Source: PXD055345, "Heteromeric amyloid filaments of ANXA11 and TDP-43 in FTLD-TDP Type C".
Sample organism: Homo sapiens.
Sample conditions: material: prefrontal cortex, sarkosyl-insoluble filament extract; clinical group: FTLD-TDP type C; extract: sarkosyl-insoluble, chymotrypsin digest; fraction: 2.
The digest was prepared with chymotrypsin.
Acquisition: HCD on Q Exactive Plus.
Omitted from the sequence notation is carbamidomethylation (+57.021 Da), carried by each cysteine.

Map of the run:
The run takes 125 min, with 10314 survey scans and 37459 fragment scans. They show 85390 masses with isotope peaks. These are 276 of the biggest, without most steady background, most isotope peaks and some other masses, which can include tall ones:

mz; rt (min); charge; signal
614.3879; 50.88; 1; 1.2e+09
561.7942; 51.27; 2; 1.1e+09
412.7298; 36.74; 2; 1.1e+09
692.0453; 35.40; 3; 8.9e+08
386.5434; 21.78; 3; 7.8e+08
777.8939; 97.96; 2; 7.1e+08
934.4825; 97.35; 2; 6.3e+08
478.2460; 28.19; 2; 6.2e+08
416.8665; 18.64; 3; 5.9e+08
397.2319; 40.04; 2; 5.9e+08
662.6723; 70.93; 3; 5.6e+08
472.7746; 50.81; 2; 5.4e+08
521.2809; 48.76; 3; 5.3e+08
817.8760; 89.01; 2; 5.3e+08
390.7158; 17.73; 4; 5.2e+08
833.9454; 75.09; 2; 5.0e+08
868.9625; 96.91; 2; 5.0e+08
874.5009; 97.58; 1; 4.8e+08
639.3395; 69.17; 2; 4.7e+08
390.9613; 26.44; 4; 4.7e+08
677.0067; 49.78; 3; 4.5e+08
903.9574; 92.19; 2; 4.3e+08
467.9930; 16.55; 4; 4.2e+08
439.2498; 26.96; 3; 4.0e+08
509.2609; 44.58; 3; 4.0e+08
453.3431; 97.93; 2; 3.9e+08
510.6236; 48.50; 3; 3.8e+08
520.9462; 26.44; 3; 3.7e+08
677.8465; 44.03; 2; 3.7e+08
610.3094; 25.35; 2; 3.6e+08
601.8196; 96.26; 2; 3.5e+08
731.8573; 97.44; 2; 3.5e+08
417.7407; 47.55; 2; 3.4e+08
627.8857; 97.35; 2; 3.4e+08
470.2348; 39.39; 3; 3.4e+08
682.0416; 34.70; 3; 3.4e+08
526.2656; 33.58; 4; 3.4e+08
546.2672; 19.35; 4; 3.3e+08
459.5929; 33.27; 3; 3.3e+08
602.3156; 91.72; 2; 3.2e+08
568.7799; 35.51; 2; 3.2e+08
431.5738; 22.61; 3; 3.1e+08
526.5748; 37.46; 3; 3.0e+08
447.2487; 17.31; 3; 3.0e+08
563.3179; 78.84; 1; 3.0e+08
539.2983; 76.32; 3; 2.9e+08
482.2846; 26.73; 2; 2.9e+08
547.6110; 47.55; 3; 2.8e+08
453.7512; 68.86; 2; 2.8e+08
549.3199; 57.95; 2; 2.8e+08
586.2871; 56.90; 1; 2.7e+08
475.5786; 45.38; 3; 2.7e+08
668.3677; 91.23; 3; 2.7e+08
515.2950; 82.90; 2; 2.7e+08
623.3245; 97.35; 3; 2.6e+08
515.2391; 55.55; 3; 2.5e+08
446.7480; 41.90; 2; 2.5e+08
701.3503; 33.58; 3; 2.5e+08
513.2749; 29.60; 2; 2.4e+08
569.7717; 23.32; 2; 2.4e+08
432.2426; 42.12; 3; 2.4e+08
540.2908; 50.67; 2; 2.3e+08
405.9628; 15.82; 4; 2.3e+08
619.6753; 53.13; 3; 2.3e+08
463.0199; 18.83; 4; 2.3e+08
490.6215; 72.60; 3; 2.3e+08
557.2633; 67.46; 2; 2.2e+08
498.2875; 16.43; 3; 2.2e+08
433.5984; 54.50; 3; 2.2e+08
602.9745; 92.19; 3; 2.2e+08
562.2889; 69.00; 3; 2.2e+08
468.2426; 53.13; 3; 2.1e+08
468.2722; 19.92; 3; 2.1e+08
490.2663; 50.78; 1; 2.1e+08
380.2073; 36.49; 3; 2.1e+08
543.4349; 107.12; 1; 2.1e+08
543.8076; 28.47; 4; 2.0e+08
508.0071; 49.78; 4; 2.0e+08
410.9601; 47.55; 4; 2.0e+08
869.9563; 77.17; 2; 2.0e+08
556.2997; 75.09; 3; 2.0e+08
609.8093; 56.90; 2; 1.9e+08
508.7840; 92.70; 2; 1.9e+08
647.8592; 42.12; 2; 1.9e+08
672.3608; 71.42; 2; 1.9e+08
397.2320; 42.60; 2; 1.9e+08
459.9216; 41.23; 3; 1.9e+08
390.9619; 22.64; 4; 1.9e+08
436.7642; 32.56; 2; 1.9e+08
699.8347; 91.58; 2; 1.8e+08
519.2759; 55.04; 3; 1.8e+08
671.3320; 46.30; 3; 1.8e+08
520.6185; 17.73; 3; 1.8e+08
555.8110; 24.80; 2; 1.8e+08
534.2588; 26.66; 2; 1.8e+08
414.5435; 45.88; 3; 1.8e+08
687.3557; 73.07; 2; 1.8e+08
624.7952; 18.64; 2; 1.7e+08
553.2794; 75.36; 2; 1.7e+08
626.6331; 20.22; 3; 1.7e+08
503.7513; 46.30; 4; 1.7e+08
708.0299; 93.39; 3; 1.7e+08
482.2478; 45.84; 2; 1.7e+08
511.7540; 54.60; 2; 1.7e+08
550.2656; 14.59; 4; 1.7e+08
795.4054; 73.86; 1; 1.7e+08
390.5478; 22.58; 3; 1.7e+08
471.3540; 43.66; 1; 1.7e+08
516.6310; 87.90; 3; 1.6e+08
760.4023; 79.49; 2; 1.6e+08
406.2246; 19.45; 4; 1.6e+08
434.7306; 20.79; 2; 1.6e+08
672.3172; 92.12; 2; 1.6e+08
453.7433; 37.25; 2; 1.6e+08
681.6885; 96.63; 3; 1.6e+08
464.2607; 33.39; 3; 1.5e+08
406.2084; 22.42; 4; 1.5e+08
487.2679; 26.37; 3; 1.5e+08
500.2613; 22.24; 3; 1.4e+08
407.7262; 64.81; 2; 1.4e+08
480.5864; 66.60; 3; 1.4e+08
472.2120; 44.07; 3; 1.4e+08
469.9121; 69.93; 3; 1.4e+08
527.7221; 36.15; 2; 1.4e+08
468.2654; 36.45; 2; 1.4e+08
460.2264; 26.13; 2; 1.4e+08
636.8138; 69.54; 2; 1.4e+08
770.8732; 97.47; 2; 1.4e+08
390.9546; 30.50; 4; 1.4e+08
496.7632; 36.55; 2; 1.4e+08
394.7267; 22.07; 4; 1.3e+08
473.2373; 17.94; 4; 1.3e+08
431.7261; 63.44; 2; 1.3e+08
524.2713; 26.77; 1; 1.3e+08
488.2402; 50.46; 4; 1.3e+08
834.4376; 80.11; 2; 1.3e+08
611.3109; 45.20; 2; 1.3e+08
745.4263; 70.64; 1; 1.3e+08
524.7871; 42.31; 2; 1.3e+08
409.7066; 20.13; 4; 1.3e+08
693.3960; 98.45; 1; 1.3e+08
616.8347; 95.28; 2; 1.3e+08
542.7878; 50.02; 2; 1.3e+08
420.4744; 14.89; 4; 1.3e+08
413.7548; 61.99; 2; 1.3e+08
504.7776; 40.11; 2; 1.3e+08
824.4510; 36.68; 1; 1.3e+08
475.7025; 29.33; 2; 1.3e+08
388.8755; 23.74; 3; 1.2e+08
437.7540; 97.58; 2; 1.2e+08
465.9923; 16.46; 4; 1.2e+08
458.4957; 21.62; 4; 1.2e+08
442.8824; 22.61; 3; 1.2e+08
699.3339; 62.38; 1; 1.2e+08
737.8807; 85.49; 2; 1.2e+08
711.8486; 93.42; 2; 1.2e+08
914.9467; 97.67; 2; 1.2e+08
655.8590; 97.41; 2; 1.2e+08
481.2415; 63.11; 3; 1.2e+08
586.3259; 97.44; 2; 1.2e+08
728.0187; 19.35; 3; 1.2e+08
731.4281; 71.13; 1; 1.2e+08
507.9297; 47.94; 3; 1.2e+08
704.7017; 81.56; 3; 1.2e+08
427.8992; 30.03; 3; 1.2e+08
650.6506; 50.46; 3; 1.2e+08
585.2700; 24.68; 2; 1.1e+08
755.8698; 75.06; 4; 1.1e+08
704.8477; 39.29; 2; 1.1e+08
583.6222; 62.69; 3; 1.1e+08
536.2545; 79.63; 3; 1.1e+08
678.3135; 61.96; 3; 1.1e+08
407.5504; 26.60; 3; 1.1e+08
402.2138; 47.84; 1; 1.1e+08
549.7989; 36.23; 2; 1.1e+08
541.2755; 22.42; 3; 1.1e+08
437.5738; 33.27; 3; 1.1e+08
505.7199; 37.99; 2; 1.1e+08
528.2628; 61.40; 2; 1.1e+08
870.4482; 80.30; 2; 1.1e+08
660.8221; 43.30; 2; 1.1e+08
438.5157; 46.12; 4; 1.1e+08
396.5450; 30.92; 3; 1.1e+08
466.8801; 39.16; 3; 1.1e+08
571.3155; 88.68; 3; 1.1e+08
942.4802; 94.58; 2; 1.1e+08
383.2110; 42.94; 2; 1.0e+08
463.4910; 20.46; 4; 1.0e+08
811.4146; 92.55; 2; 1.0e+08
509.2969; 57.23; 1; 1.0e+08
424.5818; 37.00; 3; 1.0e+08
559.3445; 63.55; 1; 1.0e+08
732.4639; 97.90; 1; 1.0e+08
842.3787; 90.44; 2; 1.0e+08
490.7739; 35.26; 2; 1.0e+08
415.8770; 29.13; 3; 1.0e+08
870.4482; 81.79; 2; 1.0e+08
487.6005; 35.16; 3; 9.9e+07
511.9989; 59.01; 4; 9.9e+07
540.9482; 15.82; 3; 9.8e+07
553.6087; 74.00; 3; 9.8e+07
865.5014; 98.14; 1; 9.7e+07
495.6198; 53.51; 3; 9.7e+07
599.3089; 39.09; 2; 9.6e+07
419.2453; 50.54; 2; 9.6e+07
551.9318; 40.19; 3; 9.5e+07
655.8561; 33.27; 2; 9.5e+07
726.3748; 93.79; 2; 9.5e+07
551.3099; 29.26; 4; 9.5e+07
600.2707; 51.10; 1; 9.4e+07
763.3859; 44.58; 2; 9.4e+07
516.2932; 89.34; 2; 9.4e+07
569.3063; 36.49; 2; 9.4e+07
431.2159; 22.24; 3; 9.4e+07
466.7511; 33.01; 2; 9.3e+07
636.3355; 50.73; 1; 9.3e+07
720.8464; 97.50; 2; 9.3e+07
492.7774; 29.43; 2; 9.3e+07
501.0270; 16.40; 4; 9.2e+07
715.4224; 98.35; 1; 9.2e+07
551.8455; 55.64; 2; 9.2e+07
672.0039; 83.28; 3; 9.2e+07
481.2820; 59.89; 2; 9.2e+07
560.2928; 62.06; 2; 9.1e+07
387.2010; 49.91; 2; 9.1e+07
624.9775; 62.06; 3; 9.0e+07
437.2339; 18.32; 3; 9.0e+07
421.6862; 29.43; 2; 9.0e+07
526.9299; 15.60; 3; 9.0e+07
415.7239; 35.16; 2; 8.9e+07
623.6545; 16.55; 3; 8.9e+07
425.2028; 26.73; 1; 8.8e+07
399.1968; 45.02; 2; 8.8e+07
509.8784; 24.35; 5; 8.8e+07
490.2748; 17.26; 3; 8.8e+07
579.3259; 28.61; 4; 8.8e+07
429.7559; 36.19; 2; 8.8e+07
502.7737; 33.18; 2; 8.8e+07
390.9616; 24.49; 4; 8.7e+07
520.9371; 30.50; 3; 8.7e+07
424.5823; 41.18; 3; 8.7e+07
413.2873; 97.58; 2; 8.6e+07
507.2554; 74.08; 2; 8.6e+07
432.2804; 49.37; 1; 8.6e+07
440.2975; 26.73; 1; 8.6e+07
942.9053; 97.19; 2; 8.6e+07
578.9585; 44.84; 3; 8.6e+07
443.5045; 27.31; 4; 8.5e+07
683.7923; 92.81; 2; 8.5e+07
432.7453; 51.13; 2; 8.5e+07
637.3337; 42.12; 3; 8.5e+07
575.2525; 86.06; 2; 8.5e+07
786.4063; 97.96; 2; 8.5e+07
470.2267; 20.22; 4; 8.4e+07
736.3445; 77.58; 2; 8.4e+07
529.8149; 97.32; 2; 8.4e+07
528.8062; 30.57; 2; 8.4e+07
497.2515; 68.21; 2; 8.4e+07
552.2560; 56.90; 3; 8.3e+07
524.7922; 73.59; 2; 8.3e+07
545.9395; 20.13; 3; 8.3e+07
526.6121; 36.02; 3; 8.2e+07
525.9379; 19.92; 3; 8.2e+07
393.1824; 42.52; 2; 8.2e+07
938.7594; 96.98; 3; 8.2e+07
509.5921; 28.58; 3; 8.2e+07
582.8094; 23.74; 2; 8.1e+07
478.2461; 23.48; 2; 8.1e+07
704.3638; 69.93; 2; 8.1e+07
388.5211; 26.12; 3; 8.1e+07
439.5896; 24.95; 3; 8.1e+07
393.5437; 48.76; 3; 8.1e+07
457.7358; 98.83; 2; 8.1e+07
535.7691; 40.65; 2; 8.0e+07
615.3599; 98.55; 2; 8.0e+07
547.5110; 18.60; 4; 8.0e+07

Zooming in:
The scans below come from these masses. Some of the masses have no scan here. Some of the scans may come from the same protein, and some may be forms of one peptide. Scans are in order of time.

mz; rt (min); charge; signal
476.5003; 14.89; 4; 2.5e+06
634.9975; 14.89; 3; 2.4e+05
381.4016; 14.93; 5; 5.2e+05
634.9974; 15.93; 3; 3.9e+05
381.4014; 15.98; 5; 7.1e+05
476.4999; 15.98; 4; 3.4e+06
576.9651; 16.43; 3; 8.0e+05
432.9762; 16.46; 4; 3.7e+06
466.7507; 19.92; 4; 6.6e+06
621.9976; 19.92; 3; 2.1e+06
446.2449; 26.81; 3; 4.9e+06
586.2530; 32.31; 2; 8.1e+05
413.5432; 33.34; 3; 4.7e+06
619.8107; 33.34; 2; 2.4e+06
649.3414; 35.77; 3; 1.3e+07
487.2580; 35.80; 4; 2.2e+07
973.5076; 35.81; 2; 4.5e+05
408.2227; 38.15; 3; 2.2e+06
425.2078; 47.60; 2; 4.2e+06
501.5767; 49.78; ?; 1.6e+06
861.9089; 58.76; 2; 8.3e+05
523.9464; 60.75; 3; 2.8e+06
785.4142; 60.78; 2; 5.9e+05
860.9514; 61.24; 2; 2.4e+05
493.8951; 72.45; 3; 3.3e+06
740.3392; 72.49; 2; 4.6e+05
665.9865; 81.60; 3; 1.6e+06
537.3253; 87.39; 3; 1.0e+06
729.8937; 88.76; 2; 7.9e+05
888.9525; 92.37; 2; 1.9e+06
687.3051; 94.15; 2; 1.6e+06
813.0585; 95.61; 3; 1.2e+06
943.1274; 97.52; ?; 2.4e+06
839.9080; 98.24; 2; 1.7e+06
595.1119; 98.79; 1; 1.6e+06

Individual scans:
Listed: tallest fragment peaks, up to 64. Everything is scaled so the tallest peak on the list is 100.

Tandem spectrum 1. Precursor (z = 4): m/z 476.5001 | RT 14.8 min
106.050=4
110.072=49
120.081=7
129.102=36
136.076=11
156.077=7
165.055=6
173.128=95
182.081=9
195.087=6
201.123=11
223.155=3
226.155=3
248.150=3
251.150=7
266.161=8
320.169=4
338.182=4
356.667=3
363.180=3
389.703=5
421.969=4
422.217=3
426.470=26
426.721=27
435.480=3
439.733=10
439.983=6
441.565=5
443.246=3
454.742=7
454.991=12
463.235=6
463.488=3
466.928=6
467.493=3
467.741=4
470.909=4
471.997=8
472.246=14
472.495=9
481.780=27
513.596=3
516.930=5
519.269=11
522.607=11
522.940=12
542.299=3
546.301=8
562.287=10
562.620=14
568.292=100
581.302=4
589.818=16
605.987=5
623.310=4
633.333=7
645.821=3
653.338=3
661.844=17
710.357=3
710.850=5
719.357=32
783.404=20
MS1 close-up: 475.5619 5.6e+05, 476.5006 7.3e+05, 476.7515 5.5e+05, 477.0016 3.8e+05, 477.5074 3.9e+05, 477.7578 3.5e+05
Putative peptide: SLHKN(deam)GSSEKREVRQF - confident, 99%
Source protein: Receptor-type tyrosine-protein phosphatase S (PTPRS, Q13332)
Matched peaks:
110.072 → Imm-H
120.081 → Imm-F
173.128 → a2
201.123 → b2
223.155 → internal LH-CO
251.150 → internal LH
266.161 → internal HK
320.169 → b3-H2O
338.182 → b3
363.180 → b7 2+
426.470 → y14 4+
426.721 → y14 4+ iso1
441.565 → y11 3+
454.742 → y15 4+
454.991 → y15 4+ iso1
471.997 → precursor-H2O 4+
472.246 → precursor-NH3 4+
472.495 → precursor-NH3 4+ iso1
481.780 → y7 2+
522.607 → y13 3+
522.940 → y13 3+ iso1
546.301 → y8 2+
568.292 → y14 3+
581.302 → b5
589.818 → y9 2+
605.987 → y15 3+
633.333 → y10 2+
661.844 → y11 2+
710.357 → y12-H2O 2+
710.850 → y12-NH3 2+
719.357 → y12 2+
783.404 → y13 2+

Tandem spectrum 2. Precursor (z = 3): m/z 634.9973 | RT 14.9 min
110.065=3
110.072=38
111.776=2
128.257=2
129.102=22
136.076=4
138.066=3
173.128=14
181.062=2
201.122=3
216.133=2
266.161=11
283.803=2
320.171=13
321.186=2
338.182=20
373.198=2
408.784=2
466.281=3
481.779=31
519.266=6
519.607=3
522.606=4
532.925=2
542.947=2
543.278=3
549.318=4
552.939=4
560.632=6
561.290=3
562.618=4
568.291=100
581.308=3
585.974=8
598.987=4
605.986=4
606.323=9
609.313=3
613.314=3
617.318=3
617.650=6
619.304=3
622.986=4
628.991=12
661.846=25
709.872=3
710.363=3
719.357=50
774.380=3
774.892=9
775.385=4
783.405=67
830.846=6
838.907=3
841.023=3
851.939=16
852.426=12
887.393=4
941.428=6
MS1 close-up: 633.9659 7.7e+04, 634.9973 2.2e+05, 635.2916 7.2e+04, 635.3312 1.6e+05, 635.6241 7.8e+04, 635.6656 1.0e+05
Same neutral mass as scan 1, at another charge and at about the same time. Recurring here: that scan's b5, y7 2+, y11 2+, y12 2+, y13 2+, y13 3+, y14 3+ and y15 3+.
Putative peptide: SLHKN(deam)GSSEKREVRQF - fairly confident, 90%
Source protein: Receptor-type tyrosine-protein phosphatase S (PTPRS, Q13332)
Matched peaks:
110.072 → Imm-H
173.128 → a2
201.122 → b2
266.161 → internal HK
320.171 → b3-H2O
338.182 → b3
466.281 → b4
481.779 → y7 2+
522.606 → y13 3+
549.318 → y4
568.291 → y14 3+
581.308 → b5
605.986 → y15 3+
606.323 → y15 3+ iso1
613.314 → b11 2+
628.991 → precursor-H2O 3+
661.846 → y11 2+
710.363 → y12-H2O 2+
719.357 → y12 2+
774.892 → y13-NH3 2+
783.405 → y13 2+
851.939 → y14 2+
941.428 → b9

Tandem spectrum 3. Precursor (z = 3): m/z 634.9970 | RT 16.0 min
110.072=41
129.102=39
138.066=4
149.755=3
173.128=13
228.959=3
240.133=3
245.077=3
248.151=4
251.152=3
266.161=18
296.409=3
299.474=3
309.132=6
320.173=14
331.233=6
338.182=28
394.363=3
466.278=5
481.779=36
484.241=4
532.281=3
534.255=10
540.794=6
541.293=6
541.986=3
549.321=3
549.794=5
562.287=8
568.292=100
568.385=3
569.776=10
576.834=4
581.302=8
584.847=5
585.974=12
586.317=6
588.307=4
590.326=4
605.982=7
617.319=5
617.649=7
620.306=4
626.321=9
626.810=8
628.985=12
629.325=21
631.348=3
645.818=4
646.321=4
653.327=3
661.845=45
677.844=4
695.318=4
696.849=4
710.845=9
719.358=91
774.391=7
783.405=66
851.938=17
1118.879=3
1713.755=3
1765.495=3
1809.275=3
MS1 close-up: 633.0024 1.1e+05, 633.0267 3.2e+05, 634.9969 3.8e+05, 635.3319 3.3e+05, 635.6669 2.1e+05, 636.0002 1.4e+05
The same precursor as scan 2. Recurring here: that scan's b5, y4, y7 2+, y11 2+, y12 2+, y13 2+, y14 2+ and y14 3+.
Putative peptide: SLHKN(deam)GSSEKREVRQF - fairly confident, 90%
Source protein: Receptor-type tyrosine-protein phosphatase S (PTPRS, Q13332)
Matched peaks:
110.072 → Imm-H
173.128 → a2
251.152 → internal LH
266.161 → internal HK
320.173 → b3-H2O
338.182 → b3
466.278 → b4
481.779 → y7 2+
532.281 → y4-NH3
549.321 → y4
568.292 → y14 3+
581.302 → b5
628.985 → precursor-H2O 3+
629.325 → precursor-NH3 3+
653.327 → y11-NH3 2+
661.845 → y11 2+
677.844 → b12 2+
710.845 → y12-NH3 2+
719.358 → y12 2+
774.391 → y13-H2O 2+
783.405 → y13 2+
851.938 → y14 2+

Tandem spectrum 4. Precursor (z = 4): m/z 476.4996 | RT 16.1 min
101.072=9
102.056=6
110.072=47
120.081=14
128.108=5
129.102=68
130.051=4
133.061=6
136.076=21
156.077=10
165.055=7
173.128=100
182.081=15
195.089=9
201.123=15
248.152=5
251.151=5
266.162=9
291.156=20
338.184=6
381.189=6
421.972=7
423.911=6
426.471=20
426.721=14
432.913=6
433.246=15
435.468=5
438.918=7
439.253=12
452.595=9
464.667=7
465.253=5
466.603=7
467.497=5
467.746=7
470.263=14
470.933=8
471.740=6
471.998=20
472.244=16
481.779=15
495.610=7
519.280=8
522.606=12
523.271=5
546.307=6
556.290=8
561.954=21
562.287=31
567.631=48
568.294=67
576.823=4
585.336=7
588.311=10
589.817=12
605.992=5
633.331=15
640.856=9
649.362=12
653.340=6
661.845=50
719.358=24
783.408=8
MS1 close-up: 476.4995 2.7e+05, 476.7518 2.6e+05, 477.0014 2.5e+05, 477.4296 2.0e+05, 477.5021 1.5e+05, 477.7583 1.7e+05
Same neutral mass as scan 3, at another charge and at about the same time. The peaks in common include that scan's b3, y7 2+, y11 2+, y12 2+, y13 2+ and y14 3+.
Putative peptide: SLHKN(deam)GSSEKREVRQF - confident, 99%
Source protein: Receptor-type tyrosine-protein phosphatase S (PTPRS, Q13332)
Matched peaks:
101.072 → Imm-Q
102.056 → Imm-E
110.072 → Imm-H
120.081 → Imm-F
173.128 → a2
201.123 → b2
251.151 → internal LH
266.162 → internal HK
291.156 → b5 2+
338.184 → b3
381.189 → internal HKN(deam)
426.471 → y14 4+
426.721 → y14 4+ iso1
471.998 → precursor-H2O 4+
472.244 → precursor-NH3 4+
481.779 → y7 2+
522.606 → y13 3+
546.307 → y8 2+
568.294 → y14 3+
589.817 → y9 2+
605.992 → y15 3+
633.331 → y10 2+
653.340 → y11-NH3 2+
661.845 → y11 2+
719.358 → y12 2+
783.408 → y13 2+

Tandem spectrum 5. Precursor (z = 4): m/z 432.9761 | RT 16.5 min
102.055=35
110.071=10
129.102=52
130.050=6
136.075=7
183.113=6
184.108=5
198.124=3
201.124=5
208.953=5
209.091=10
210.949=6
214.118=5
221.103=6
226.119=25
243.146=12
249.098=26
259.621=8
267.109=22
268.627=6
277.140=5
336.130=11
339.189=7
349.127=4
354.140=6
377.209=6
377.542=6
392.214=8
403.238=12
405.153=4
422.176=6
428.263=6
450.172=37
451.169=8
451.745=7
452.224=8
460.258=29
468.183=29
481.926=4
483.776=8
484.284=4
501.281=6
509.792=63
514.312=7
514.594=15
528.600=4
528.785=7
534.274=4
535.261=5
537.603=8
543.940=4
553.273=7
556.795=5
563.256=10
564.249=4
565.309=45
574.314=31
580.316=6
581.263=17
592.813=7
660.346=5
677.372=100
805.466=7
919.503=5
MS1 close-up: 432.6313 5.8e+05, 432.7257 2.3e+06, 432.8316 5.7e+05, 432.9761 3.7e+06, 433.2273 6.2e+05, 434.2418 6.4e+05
Putative peptide: EHSNLEVNKPKNRY selected as M+1 - confident, 99%
Source protein: Receptor-type tyrosine-protein phosphatase S (PTPRS, Q13332) (or a close relative)
Matched peaks:
102.055 → a1
110.071 → Imm-H
136.075 → Imm-Y
214.118 → internal VN
243.146 → internal NK
249.098 → b2-H2O
267.109 → b2
336.130 → b3-H2O
339.189 → y5 2+
354.140 → b3
403.238 → y6 2+
450.172 → b4-H2O
451.745 → y7-NH3 2+
452.224 → y3
460.258 → y7 2+
468.183 → b4
501.281 → y8-NH3 2+
509.792 → y8 2+
553.273 → a5
563.256 → b5-H2O
565.309 → y9-H2O 2+
574.314 → y9 2+
580.316 → y4
581.263 → b5
660.346 → y5-NH3
677.372 → y5
805.466 → y6
919.503 → y7

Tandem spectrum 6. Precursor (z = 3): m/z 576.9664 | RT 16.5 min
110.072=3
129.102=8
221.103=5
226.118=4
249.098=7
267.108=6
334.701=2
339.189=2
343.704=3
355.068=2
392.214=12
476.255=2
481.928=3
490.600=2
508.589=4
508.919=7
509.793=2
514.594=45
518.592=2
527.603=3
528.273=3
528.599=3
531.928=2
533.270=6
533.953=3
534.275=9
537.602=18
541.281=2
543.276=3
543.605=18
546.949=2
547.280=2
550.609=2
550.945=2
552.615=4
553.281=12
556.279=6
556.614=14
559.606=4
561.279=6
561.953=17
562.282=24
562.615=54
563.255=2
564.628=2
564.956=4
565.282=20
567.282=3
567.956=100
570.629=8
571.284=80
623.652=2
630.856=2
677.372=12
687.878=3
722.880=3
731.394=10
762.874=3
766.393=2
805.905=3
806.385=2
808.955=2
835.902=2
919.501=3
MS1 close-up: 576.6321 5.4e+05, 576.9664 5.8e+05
Putative peptide: EHSNLEVNKPKNRY selected as M+1 - fairly confident, 90%
Source protein: Receptor-type tyrosine-protein phosphatase S (PTPRS, Q13332) (or a close relative)
Matched peaks:
110.072 → Imm-H
249.098 → b2-H2O
267.108 → b2
339.189 → y5 2+
509.793 → y8 2+
563.255 → b5-H2O
570.629 → precursor-H2O 3+
630.856 → y10 2+
677.372 → y5
687.878 → y11 2+
722.880 → y12-NH3 2+
731.394 → y12 2+
919.501 → y7

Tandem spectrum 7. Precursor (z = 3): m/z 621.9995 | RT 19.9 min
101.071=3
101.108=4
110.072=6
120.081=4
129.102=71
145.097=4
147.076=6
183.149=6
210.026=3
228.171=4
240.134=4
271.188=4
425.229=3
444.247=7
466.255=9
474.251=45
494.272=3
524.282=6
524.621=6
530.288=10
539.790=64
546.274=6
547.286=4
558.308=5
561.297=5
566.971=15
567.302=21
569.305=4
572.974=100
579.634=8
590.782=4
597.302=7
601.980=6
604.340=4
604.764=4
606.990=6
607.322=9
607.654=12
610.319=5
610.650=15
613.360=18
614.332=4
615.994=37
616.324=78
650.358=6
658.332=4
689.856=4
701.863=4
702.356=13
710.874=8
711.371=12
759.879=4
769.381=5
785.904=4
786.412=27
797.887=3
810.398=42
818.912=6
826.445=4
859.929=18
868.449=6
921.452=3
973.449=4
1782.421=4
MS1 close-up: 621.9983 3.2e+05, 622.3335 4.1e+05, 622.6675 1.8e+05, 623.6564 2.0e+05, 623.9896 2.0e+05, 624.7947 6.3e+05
Putative peptide: KVTDARDGQSRTVRQF - fairly confident, 90%
Source protein: Receptor-type tyrosine-protein phosphatase S (PTPRS, Q13332) (or a close relative)
Matched peaks:
101.071 → Imm-Q
101.108 → a1
120.081 → Imm-F
228.171 → b2
444.247 → b4
539.790 → y9 2+
546.274 → y14 3+
597.302 → y10 2+
615.994 → precursor-H2O 3+
616.324 → precursor-NH3 3+
650.358 → y5
658.332 → b12 2+
701.863 → y12-H2O 2+
702.356 → y12-NH3 2+
710.874 → y12 2+
711.371 → y12 2+ iso1
759.879 → y13-NH3 2+
769.381 → b7-NH3
786.412 → b7
810.398 → y14-NH3 2+
818.912 → y14 2+
859.929 → y15-NH3 2+
868.449 → y15 2+

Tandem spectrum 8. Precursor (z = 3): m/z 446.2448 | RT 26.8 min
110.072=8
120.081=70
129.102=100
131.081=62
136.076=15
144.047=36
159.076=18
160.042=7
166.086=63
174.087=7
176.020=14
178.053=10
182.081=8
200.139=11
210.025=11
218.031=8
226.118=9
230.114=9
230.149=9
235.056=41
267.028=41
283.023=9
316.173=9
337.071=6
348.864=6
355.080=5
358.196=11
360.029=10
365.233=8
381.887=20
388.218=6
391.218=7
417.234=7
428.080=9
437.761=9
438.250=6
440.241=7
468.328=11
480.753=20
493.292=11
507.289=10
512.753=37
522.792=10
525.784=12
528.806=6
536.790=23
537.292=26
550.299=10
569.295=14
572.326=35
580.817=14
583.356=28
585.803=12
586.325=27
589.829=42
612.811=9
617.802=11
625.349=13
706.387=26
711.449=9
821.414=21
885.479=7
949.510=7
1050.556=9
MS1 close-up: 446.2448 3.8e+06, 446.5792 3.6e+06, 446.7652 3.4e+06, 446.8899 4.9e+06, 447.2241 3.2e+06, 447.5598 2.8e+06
Putative peptide: SAKTKDGVREVF - confident, 99%
Source protein: Transforming protein RhoA (RHOA, P61586)
Matched peaks:
120.081 → Imm-F
131.081 → a2
159.076 → b2
166.086 → y1
316.173 → b6 2+
388.218 → b4
417.234 → y11 3+
440.241 → precursor-H2O 3+
525.784 → y9 2+
536.790 → b10 2+
537.292 → b10 2+ iso1
550.299 → y4
586.325 → b11 2+
589.829 → y10 2+
625.349 → y11 2+
706.387 → y6
821.414 → y7
949.510 → y8
1050.556 → y9

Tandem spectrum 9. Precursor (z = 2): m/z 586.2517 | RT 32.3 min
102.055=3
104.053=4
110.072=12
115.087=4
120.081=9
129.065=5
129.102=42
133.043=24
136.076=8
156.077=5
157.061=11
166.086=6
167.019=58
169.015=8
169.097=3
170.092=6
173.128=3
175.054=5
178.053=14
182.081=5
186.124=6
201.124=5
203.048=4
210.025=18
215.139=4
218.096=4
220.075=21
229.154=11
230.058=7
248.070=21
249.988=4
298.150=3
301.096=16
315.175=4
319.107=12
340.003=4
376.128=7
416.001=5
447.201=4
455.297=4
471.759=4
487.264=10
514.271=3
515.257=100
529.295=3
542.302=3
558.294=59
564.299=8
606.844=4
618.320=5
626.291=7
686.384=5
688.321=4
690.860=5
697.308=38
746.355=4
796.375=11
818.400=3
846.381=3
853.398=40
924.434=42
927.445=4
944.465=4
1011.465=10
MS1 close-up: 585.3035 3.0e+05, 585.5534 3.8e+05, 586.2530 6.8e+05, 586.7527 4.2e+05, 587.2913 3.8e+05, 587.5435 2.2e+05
Putative peptide: CSAGVGRTGCF - confident, 99%
Source protein: Receptor-type tyrosine-protein phosphatase S (PTPRS, Q13332) (or a close relative)
Matched peaks:
120.081 → Imm-F
133.043 → a1
166.086 → y1
220.075 → a2
230.058 → b2-H2O
248.070 → b2
301.096 → b3-H2O
315.175 → internal GRT
319.107 → b3
376.128 → b4
688.321 → b7
697.308 → y6
796.375 → y7
846.381 → b9
853.398 → y8
924.434 → y9
1011.465 → y10

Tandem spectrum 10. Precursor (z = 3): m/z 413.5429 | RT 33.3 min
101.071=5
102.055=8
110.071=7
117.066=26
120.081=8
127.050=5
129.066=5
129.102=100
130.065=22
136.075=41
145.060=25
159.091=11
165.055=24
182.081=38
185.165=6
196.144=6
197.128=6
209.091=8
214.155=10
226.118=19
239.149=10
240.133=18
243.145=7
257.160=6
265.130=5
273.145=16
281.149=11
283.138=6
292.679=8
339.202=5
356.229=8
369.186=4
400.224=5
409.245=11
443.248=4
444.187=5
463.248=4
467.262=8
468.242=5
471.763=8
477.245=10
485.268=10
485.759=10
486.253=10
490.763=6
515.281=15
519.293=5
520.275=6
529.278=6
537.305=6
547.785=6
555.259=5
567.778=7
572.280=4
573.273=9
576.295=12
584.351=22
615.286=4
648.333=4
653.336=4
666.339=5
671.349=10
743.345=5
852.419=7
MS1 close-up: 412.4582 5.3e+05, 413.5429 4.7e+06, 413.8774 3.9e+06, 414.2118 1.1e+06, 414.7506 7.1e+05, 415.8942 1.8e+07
Putative peptide: SGNKWEQKVY - confident, 99%
Source protein: Large ribosomal subunit protein uL13m (MRPL13, Q9BYD1)
Matched peaks:
101.071 → Imm-Q
102.055 → Imm-E
117.066 → a2
127.050 → b2-H2O
136.075 → Imm-Y
145.060 → b2
159.091 → Imm-W
182.081 → y1
281.149 → y2
356.229 → internal QKV
369.186 → b4-H2O
409.245 → y3
444.187 → internal WEQ
485.268 → internal EQKV
490.763 → y7 2+
519.293 → y4-H2O
520.275 → y4-NH3
529.278 → b9 2+
537.305 → y4
547.785 → y8 2+
555.259 → b5-H2O
567.778 → y9-NH3 2+
572.280 → internal KWEQ
573.273 → b5
576.295 → y9 2+
648.333 → y5-H2O
666.339 → y5
852.419 → y6

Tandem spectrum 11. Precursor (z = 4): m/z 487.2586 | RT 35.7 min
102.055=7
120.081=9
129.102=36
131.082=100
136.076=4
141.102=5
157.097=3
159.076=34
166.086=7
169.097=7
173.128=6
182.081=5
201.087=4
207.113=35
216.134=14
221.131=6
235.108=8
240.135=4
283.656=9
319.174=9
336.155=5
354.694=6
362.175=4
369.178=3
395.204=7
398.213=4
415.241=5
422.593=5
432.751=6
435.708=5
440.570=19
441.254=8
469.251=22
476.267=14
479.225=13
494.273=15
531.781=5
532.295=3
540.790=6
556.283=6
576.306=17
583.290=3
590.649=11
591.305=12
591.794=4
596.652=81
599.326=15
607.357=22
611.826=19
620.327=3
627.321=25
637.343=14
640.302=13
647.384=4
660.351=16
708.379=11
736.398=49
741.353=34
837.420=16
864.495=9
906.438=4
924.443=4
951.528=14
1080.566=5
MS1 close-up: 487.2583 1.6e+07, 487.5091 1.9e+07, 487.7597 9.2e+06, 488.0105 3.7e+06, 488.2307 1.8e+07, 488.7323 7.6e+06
Putative peptide: SAPRSGAPAAESKEIVRGY - confident, 99%
Source protein: 14 kDa phosphohistidine phosphatase (PHPT1, Q9NRX4)
Matched peaks:
102.055 → Imm-E
131.082 → a2
136.076 → Imm-Y
141.102 → internal AP-CO
159.076 → b2
169.097 → internal AP
182.081 → y1
201.087 → internal AE
216.134 → internal SK
240.135 → internal APA
369.178 → internal PAAE
395.204 → y3
398.213 → b9 2+
432.751 → y7 2+
440.570 → y12 3+
469.251 → internal PRSGA
476.267 → y8 2+
494.273 → y4
531.781 → y9-H2O 2+
540.790 → y9 2+
556.283 → b6
576.306 → y10 2+
596.652 → y17 3+
599.326 → a7
607.357 → y5
611.826 → y11 2+
620.327 → y18 3+
627.321 → b7
660.351 → y12 2+
736.398 → y6
864.495 → y7
951.528 → y8
1080.566 → y9

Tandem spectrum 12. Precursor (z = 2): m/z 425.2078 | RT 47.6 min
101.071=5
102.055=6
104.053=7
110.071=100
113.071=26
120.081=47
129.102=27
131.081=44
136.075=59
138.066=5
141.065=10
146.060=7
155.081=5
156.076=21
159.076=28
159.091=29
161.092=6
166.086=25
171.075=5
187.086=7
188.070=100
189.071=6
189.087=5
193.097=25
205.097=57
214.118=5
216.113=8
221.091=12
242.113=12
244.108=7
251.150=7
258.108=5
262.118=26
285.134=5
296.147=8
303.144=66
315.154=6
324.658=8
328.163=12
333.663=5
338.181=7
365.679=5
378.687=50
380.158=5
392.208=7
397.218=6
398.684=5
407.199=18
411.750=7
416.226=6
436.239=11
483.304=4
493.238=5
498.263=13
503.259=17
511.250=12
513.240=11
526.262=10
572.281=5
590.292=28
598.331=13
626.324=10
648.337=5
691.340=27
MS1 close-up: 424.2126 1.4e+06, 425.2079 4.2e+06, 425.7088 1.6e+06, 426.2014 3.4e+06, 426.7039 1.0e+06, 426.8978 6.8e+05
Putative peptide: GTTSSLHF - confident, 99%
Source protein: G-rich sequence factor 1 (GRSF1, Q12849)
Matched peaks:
110.071 → Imm-H
120.081 → Imm-F
131.081 → a2
141.065 → b2-H2O
159.076 → b2
166.086 → y1
242.113 → b3-H2O
285.134 → y2-H2O
303.144 → y2
333.663 → b7-H2O 2+
338.181 → internal SLH
416.226 → y3
503.259 → y4
572.281 → y5-H2O
590.292 → y5
691.340 → y6

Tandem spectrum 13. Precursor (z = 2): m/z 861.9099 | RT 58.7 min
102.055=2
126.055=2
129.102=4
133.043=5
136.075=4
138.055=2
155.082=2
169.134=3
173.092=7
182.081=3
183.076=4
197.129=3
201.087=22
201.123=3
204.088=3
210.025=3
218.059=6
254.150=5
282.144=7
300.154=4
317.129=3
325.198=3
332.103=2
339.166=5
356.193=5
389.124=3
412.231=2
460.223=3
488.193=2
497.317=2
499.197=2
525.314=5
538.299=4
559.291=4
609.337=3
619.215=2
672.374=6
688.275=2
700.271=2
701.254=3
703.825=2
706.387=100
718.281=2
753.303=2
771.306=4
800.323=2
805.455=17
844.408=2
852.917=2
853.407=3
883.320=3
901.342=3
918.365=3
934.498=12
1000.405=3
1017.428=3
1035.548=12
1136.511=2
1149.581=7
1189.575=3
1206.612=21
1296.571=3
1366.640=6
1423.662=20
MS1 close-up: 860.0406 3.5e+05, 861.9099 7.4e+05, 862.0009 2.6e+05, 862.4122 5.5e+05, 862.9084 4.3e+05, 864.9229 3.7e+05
Putative peptide: EAVGCGNTEVPARSLY - confident, 99%
Source protein: Receptor-type tyrosine-protein phosphatase S (PTPRS, Q13332)
Matched peaks:
102.055 → a1
133.043 → Imm-C(cam)
136.075 → Imm-Y
169.134 → internal VP-CO
173.092 → a2
182.081 → y1
183.076 → b2-H2O
197.129 → internal VP
201.087 → b2
201.123 → internal SL
218.059 → internal GC
282.144 → b3-H2O
300.154 → b3
317.129 → internal VGC
325.198 → internal PAR
332.103 → internal CGN
339.166 → b4-H2O
389.124 → internal GCGN
412.231 → internal PARS
499.197 → b5-H2O
525.314 → internal PARSL
538.299 → y4
609.337 → y5
688.275 → b7
703.825 → y13-NH3 2+
706.387 → y6
771.306 → b8-H2O
805.455 → y7
901.342 → b9-NH3
918.365 → b9
934.498 → y8
1000.405 → b10-NH3
1017.428 → b10
1035.548 → y9
1149.581 → y10
1189.575 → y11-NH3
1206.612 → y11
1366.640 → y12
1423.662 → y13

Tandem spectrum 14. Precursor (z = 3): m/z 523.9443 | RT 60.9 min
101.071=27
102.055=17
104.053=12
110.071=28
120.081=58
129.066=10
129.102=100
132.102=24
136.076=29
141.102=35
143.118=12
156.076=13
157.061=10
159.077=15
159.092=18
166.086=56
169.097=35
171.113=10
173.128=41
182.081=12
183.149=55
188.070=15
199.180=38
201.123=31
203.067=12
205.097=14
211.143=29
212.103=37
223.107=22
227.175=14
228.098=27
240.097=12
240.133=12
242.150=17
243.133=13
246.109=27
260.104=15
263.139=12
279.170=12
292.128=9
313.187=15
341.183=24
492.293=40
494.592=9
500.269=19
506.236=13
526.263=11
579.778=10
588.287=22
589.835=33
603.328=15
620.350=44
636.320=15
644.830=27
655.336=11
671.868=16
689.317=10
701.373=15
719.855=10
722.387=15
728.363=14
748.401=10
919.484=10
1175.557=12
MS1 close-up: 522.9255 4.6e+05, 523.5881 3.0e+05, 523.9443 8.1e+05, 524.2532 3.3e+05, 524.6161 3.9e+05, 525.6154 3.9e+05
Putative peptide: APIISAEKAYHEQL - fairly confident, 90%
Source protein: Tubulin alpha-8 chain (TUBA8, Q9NY65)
Matched peaks:
101.071 → Imm-Q
102.055 → Imm-E
110.071 → Imm-H
132.102 → y1
136.076 → Imm-Y
141.102 → a2
169.097 → b2
242.150 → y2-H2O
243.133 → y2-NH3
500.269 → y13 3+
526.263 → y4
579.778 → y10-NH3 2+
588.287 → y10 2+
636.320 → y11-NH3 2+
644.830 → y11 2+
689.317 → y5
701.373 → y12 2+
1175.557 → y10

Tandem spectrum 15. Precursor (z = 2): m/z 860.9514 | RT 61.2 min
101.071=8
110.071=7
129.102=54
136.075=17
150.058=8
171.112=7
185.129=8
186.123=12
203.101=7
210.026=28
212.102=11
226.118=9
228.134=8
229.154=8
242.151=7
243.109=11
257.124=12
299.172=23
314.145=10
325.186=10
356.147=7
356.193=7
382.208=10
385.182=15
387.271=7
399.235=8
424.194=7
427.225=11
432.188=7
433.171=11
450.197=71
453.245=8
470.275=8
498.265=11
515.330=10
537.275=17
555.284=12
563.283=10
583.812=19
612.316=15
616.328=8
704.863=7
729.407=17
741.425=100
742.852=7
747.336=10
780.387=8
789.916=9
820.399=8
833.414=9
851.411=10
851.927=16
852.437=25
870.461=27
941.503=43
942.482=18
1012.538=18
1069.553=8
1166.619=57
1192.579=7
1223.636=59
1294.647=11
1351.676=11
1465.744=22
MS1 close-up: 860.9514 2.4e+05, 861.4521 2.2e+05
Putative peptide: AALGGGAGPGAAEPEQRVL - confident, 99%
Source protein: Taperin (TPRN, Q4KMQ1)
Matched peaks:
101.071 → Imm-Q
171.112 → internal LG
185.129 → internal AL
212.102 → internal GPG
226.118 → internal AGP
228.134 → internal LGG
242.151 → internal ALG
243.109 → internal GGGA
299.172 → internal ALGG
356.147 → internal EPE
387.271 → y3
399.235 → a6
427.225 → b6
470.275 → a7
498.265 → b7
515.330 → y4
537.275 → b8-H2O
555.284 → b8
583.812 → y11 2+
612.316 → y12 2+
704.863 → y15 2+
741.425 → y6
780.387 → b11
789.916 → y17 2+
833.414 → b12-H2O
852.437 → precursor-NH3 2+
870.461 → y7
941.503 → y8
1012.538 → y9
1069.553 → y10
1166.619 → y11
1223.636 → y12
1351.676 → y14
1465.744 → y16

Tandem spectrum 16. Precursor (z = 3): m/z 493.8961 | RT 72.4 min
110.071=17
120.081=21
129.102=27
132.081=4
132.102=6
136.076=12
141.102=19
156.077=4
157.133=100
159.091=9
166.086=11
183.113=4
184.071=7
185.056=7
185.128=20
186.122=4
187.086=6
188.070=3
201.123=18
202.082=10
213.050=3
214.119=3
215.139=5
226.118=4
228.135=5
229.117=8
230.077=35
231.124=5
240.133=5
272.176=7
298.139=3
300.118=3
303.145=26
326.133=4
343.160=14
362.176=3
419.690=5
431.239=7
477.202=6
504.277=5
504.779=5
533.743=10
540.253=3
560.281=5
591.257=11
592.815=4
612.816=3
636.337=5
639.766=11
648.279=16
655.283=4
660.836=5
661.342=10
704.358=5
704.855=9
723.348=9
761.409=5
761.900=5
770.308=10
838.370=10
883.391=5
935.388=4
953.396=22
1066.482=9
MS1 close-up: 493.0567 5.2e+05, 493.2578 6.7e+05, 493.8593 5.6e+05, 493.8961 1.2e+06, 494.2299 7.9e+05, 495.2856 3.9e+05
Putative peptide: ALNDLDDYEKHF - confident, 99%
Source protein: Tubulin--tyrosine ligase-like protein 12 (TTLL12, Q14166)
Matched peaks:
110.071 → Imm-H
120.081 → Imm-F
136.076 → Imm-Y
157.133 → a2
166.086 → y1
185.128 → b2
201.123 → internal DL-CO
202.082 → internal ND-CO
228.135 → internal LN
229.117 → internal DL
230.077 → internal ND
303.145 → y2
343.160 → internal LND
362.176 → y5 2+
419.690 → y6 2+
431.239 → y3
477.202 → y7 2+
533.743 → y8 2+
560.281 → y4
591.257 → y9 2+
639.766 → y10-NH3 2+
648.279 → y10 2+
723.348 → y5
838.370 → y6
935.388 → y7-H2O
953.396 → y7
1066.482 → y8

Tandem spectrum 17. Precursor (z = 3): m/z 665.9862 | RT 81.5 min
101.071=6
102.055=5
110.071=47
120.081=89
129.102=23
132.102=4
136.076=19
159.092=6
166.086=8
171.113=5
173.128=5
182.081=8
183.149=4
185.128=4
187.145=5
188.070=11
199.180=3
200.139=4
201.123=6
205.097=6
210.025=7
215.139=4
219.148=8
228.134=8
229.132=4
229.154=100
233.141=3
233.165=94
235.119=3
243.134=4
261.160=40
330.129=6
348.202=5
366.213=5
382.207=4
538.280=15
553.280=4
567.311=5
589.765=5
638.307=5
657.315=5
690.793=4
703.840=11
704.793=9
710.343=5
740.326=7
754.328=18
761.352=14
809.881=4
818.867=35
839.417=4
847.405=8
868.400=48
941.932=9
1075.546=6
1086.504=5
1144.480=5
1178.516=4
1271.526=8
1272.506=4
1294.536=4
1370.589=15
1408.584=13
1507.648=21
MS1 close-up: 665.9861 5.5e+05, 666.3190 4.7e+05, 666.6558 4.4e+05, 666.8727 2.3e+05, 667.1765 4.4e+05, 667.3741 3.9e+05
Putative peptide: LFVDDMAEPRETPEHPL - confident, 99%
Source protein: Cell cycle and apoptosis regulator protein 2 (CCAR2, Q8N163)
Matched peaks:
102.055 → Imm-E
110.071 → Imm-H
120.081 → Imm-F
132.102 → y1
229.154 → y2
233.165 → a2
235.119 → internal HP
261.160 → b2
330.129 → internal VDD
348.202 → y3-H2O
366.213 → y3
538.280 → y9 2+
703.840 → y12 2+
710.343 → internal PRETPE
761.352 → y13 2+
818.867 → y14 2+
868.400 → y15 2+
941.932 → y16 2+
1075.546 → y9

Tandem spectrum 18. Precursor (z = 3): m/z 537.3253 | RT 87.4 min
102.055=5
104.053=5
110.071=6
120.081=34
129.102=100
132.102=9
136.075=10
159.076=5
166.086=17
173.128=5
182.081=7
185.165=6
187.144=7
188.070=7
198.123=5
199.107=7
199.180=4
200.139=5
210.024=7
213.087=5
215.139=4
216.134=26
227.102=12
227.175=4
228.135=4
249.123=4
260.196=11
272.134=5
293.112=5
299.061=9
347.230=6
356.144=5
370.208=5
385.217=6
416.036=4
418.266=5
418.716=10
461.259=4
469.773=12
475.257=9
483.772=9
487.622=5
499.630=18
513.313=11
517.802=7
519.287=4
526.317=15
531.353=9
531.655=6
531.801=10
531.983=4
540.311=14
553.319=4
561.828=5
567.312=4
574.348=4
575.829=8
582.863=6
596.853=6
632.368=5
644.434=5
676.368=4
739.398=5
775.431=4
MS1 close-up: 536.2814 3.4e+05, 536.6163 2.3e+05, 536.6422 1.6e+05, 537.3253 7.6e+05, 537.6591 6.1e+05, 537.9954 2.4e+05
Putative peptide: unassigned

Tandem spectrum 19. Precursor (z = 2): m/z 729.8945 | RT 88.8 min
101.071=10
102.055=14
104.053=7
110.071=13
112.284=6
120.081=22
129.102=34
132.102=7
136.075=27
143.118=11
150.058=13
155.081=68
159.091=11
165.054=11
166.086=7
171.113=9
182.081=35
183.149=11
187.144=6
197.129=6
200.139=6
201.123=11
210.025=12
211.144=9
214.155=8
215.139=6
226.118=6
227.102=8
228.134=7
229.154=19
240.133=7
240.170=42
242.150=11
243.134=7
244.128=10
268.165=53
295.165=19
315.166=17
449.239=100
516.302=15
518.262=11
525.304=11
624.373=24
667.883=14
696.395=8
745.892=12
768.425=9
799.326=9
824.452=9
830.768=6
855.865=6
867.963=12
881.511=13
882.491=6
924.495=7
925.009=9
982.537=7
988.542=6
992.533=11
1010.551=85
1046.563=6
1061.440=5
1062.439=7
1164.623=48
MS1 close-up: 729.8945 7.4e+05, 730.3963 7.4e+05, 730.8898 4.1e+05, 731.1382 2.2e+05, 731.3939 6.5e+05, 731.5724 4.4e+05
Putative peptide: KADPIVGSLEPGIY - confident, 99%
Source protein: Exocyst complex component 2 (EXOC2, Q96KP1)
Matched peaks:
102.055 → Imm-E
136.075 → Imm-Y
182.081 → y1
200.139 → b2
226.118 → internal VGS-H2O
244.128 → internal VGS
268.165 → internal PGI
295.165 → y2
315.166 → b3
449.239 → y4
525.304 → b5
624.373 → b6
768.425 → b8
881.511 → b9
992.533 → b10-H2O
1010.551 → b10
1164.623 → b12

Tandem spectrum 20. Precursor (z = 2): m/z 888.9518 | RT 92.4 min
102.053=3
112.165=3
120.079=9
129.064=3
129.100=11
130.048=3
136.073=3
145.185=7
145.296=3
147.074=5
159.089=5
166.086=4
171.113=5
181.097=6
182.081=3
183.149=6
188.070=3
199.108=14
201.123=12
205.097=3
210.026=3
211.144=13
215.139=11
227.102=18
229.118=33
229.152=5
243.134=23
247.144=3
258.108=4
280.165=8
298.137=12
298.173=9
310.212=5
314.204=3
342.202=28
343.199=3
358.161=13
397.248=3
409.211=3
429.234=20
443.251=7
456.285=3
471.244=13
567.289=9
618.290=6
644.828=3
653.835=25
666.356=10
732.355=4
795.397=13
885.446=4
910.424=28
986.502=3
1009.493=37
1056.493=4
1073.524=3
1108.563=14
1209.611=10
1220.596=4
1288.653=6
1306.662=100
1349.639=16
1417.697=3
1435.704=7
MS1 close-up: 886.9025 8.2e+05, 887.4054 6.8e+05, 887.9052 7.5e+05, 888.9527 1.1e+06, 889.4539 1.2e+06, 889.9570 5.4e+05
Putative peptide: IDLEPTVVDEVRAGTY - confident, 99%
Source protein: Tubulin alpha-8 chain (TUBA8, Q9NY65)
Matched peaks:
102.053 → Imm-E
136.073 → Imm-Y
171.113 → internal PT-CO
181.097 → internal PT-H2O
182.081 → y1
199.108 → internal PT
201.123 → a2
215.139 → internal LE-CO
227.102 → internal EP
229.118 → b2
243.134 → internal LE
280.165 → internal PTV-H2O
298.173 → internal PTV
314.204 → a3
342.202 → b3
358.161 → internal DLE
443.251 → a4
471.244 → b4
567.289 → y5
644.828 → y12-H2O 2+
653.835 → y12 2+
666.356 → y6
795.397 → y7
910.424 → y8
1009.493 → y9
1108.563 → y10
1209.611 → y11
1288.653 → y12-H2O
1306.662 → y12
1417.697 → y13-H2O
1435.704 → y13
Apparently also in the isolation window: TKICDPGLTSFEPEAL, 2+, precursor 889.43. Ions: y4 429.234, b5 618.290, b8 885.446, b9 986.502, b10 1073.524, b11 1220.596, b12 1349.639

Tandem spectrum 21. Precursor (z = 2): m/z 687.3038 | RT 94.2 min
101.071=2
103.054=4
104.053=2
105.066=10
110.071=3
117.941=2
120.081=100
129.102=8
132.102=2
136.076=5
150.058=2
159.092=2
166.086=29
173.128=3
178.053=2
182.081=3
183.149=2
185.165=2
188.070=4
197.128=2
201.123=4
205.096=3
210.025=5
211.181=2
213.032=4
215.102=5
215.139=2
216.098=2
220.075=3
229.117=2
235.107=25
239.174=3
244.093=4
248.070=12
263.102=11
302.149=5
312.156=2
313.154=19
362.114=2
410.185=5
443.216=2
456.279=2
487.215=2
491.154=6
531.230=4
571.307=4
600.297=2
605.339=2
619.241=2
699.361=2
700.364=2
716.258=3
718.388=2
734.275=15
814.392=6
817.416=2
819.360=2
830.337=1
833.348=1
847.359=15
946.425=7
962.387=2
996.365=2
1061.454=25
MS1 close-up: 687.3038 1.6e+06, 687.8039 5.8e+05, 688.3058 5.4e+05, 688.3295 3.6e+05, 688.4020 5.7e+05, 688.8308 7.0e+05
Putative peptide: SCNEKDIVDFF - confident, 99%
Source protein: G-rich sequence factor 1 (GRSF1, Q12849)
Matched peaks:
120.081 → Imm-F
166.086 → y1
201.123 → internal DI-CO
215.102 → internal VD
216.098 → internal NE-CO
220.075 → a2
229.117 → internal DI
235.107 → internal DF-CO
244.093 → internal NE
248.070 → b2
263.102 → internal DF
313.154 → y2
362.114 → b3
443.216 → internal DIVD
456.279 → internal KDIV
487.215 → internal NEKD
491.154 → b4
531.230 → b9 2+
716.258 → b6-H2O
734.275 → b6
819.360 → a7
830.337 → b7-NH3
847.359 → b7
946.425 → b8
1061.454 → b9

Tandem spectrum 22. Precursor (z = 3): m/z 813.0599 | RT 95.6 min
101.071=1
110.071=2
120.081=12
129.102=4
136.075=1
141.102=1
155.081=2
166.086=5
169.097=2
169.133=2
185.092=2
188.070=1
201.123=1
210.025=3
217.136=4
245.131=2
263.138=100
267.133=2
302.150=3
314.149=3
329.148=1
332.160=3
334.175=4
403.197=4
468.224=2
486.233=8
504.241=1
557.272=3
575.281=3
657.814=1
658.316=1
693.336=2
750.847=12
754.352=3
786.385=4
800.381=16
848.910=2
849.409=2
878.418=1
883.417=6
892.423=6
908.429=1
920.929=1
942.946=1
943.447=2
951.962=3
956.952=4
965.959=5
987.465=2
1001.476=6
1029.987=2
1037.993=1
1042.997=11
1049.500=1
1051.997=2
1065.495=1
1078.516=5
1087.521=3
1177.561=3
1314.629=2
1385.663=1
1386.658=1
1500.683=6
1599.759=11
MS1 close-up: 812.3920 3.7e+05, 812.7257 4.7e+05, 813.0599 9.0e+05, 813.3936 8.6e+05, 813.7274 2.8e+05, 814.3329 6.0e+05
Putative peptide: IMDEFGSRIQHADVPSFATAPF selected as M+1 - confident, 99%
Source protein: Tubulin--tyrosine ligase-like protein 12 (TTLL12, Q14166)
Matched peaks:
101.071 → Imm-Q
110.071 → Imm-H
120.081 → Imm-F
141.102 → internal AP-CO
166.086 → y1
169.097 → internal AP
185.092 → internal PS
217.136 → a2
245.131 → b2
263.138 → y2
332.160 → a3
334.175 → y3
403.197 → internal PSFA
504.241 → internal PSFAT
575.281 → internal PSFATA
657.814 → b11 2+
658.316 → b11 2+ iso1
693.336 → b12 2+
750.847 → b13 2+
800.381 → b14 2+
848.910 → b15 2+
849.409 → b15 2+ iso1
883.417 → b16-H2O 2+
892.423 → b16 2+
956.952 → b17-H2O 2+
965.959 → b17 2+
1001.476 → b18 2+
1042.997 → b19-H2O 2+
1049.500 → b9
1051.997 → b19 2+
1078.516 → b20-H2O 2+
1087.521 → b20 2+
1177.561 → b10
1314.629 → b11
1385.663 → b12
1386.658 → b12 iso1
1500.683 → b13
1599.759 → b14

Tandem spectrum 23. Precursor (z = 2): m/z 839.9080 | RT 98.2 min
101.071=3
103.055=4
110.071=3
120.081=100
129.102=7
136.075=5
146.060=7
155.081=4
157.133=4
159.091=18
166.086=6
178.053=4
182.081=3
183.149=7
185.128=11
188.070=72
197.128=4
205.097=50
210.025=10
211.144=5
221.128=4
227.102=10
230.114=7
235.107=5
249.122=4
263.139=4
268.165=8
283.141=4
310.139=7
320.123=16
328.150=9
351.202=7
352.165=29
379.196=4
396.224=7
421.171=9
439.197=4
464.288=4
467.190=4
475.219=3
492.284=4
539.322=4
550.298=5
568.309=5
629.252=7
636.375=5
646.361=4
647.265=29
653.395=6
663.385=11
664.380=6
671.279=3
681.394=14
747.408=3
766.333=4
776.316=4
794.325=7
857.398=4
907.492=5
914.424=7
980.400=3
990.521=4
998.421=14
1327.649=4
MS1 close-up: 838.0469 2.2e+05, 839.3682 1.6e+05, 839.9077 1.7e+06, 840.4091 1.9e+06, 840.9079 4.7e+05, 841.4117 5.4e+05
Putative peptide: IATQGPLPETFGDFW - confident, 99%
Source protein: Receptor-type tyrosine-protein phosphatase S (PTPRS, Q13332)
Matched peaks:
101.071 → Imm-Q
120.081 → Imm-F
155.081 → internal GP
157.133 → a2
159.091 → Imm-W
183.149 → internal PL-CO
185.128 → b2
205.097 → y1
211.144 → internal PL
221.128 → internal TF-CO
227.102 → internal PE
230.114 → internal TQ
249.122 → internal TF
268.165 → b3-H2O
283.141 → internal QGP
310.139 → internal PET-H2O
320.123 → internal FGD
328.150 → internal PET
352.165 → y2
396.224 → b4-H2O
421.171 → internal TFGD
467.190 → y3
475.219 → internal PETF
550.298 → b6-H2O
568.309 → b6
647.265 → internal PETFGD
653.395 → a7
663.385 → b7-H2O
671.279 → y5
681.394 → b7
907.492 → b9
980.400 → y8-H2O
990.521 → b10-H2O
998.421 → y8
1327.649 → b13

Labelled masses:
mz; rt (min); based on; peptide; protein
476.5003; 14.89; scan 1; SLHKN(deam)GSSEKREVRQF; PTPRS
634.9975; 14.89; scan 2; SLHKN(deam)GSSEKREVRQF; PTPRS
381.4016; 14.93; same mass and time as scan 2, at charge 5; SLHKN(deam)GSSEKREVRQF; PTPRS
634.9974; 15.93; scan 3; SLHKN(deam)GSSEKREVRQF; PTPRS
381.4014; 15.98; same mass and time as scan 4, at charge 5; SLHKN(deam)GSSEKREVRQF; PTPRS
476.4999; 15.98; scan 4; SLHKN(deam)GSSEKREVRQF; PTPRS
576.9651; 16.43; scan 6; EHSNLEVNKPKNRY selected as M+1; PTPRS (or a close relative)
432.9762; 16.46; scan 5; EHSNLEVNKPKNRY selected as M+1; PTPRS (or a close relative)
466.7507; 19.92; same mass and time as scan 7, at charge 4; KVTDARDGQSRTVRQF; PTPRS (or a close relative)
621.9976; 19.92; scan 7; KVTDARDGQSRTVRQF; PTPRS (or a close relative)
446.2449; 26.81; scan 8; SAKTKDGVREVF; RHOA
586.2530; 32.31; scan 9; CSAGVGRTGCF; PTPRS (or a close relative)
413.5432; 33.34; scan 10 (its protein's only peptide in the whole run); SGNKWEQKVY; MRPL13 (rests on one peptide)
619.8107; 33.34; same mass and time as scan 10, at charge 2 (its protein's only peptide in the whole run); SGNKWEQKVY; MRPL13 (rests on one peptide)
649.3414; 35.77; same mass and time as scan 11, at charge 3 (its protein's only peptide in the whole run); SAPRSGAPAAESKEIVRGY; PHPT1 (rests on one peptide)
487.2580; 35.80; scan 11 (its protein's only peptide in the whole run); SAPRSGAPAAESKEIVRGY; PHPT1 (rests on one peptide)
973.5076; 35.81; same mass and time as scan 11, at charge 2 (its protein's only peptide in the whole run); SAPRSGAPAAESKEIVRGY; PHPT1 (rests on one peptide)
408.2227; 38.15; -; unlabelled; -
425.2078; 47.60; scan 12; GTTSSLHF; GRSF1
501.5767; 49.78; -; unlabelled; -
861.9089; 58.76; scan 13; EAVGCGNTEVPARSLY; PTPRS
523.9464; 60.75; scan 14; APIISAEKAYHEQL; TUBA8
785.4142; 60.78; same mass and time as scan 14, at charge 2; APIISAEKAYHEQL; TUBA8
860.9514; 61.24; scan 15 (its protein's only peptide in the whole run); AALGGGAGPGAAEPEQRVL; TPRN (rests on one peptide)
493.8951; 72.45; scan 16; ALNDLDDYEKHF; TTLL12
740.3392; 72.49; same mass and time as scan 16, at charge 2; ALNDLDDYEKHF; TTLL12
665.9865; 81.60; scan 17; LFVDDMAEPRETPEHPL; CCAR2
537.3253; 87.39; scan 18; unlabelled; -
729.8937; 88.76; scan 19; KADPIVGSLEPGIY; EXOC2
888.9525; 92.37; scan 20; IDLEPTVVDEVRAGTY; TUBA8
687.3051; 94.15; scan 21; SCNEKDIVDFF; GRSF1
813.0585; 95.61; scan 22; IMDEFGSRIQHADVPSFATAPF selected as M+1; TTLL12
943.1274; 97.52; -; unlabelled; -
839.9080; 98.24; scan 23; IATQGPLPETFGDFW; PTPRS
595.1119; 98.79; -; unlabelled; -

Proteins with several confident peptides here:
- Scans 1, 2, 3, 4, 5, 6, 7, 9, 13 and 23: 6 peptides of Receptor-type tyrosine-protein phosphatase S (PTPRS, Q13332). These scans cover residues 1409-1422, 1462-1476, 1535-1550, 1589-1599, 1647-1662 and 1824-1839 of its 1948 residues. 3 of the peptides could also come from a close relative.
- Scans 12 and 21: 2 peptides of G-rich sequence factor 1 (GRSF1, Q12849). These scans cover residues 260-270 and 395-402 of its 480 residues.
- Scans 14 and 20: 2 peptides of Tubulin alpha-8 chain (TUBA8, Q9NY65). These scans cover residues 68-83 and 273-286 of its 449 residues.
- Scans 16 and 22: 2 peptides of Tubulin--tyrosine ligase-like protein 12 (TTLL12, Q14166). These scans cover residues 193-214 and 501-512 of its 644 residues.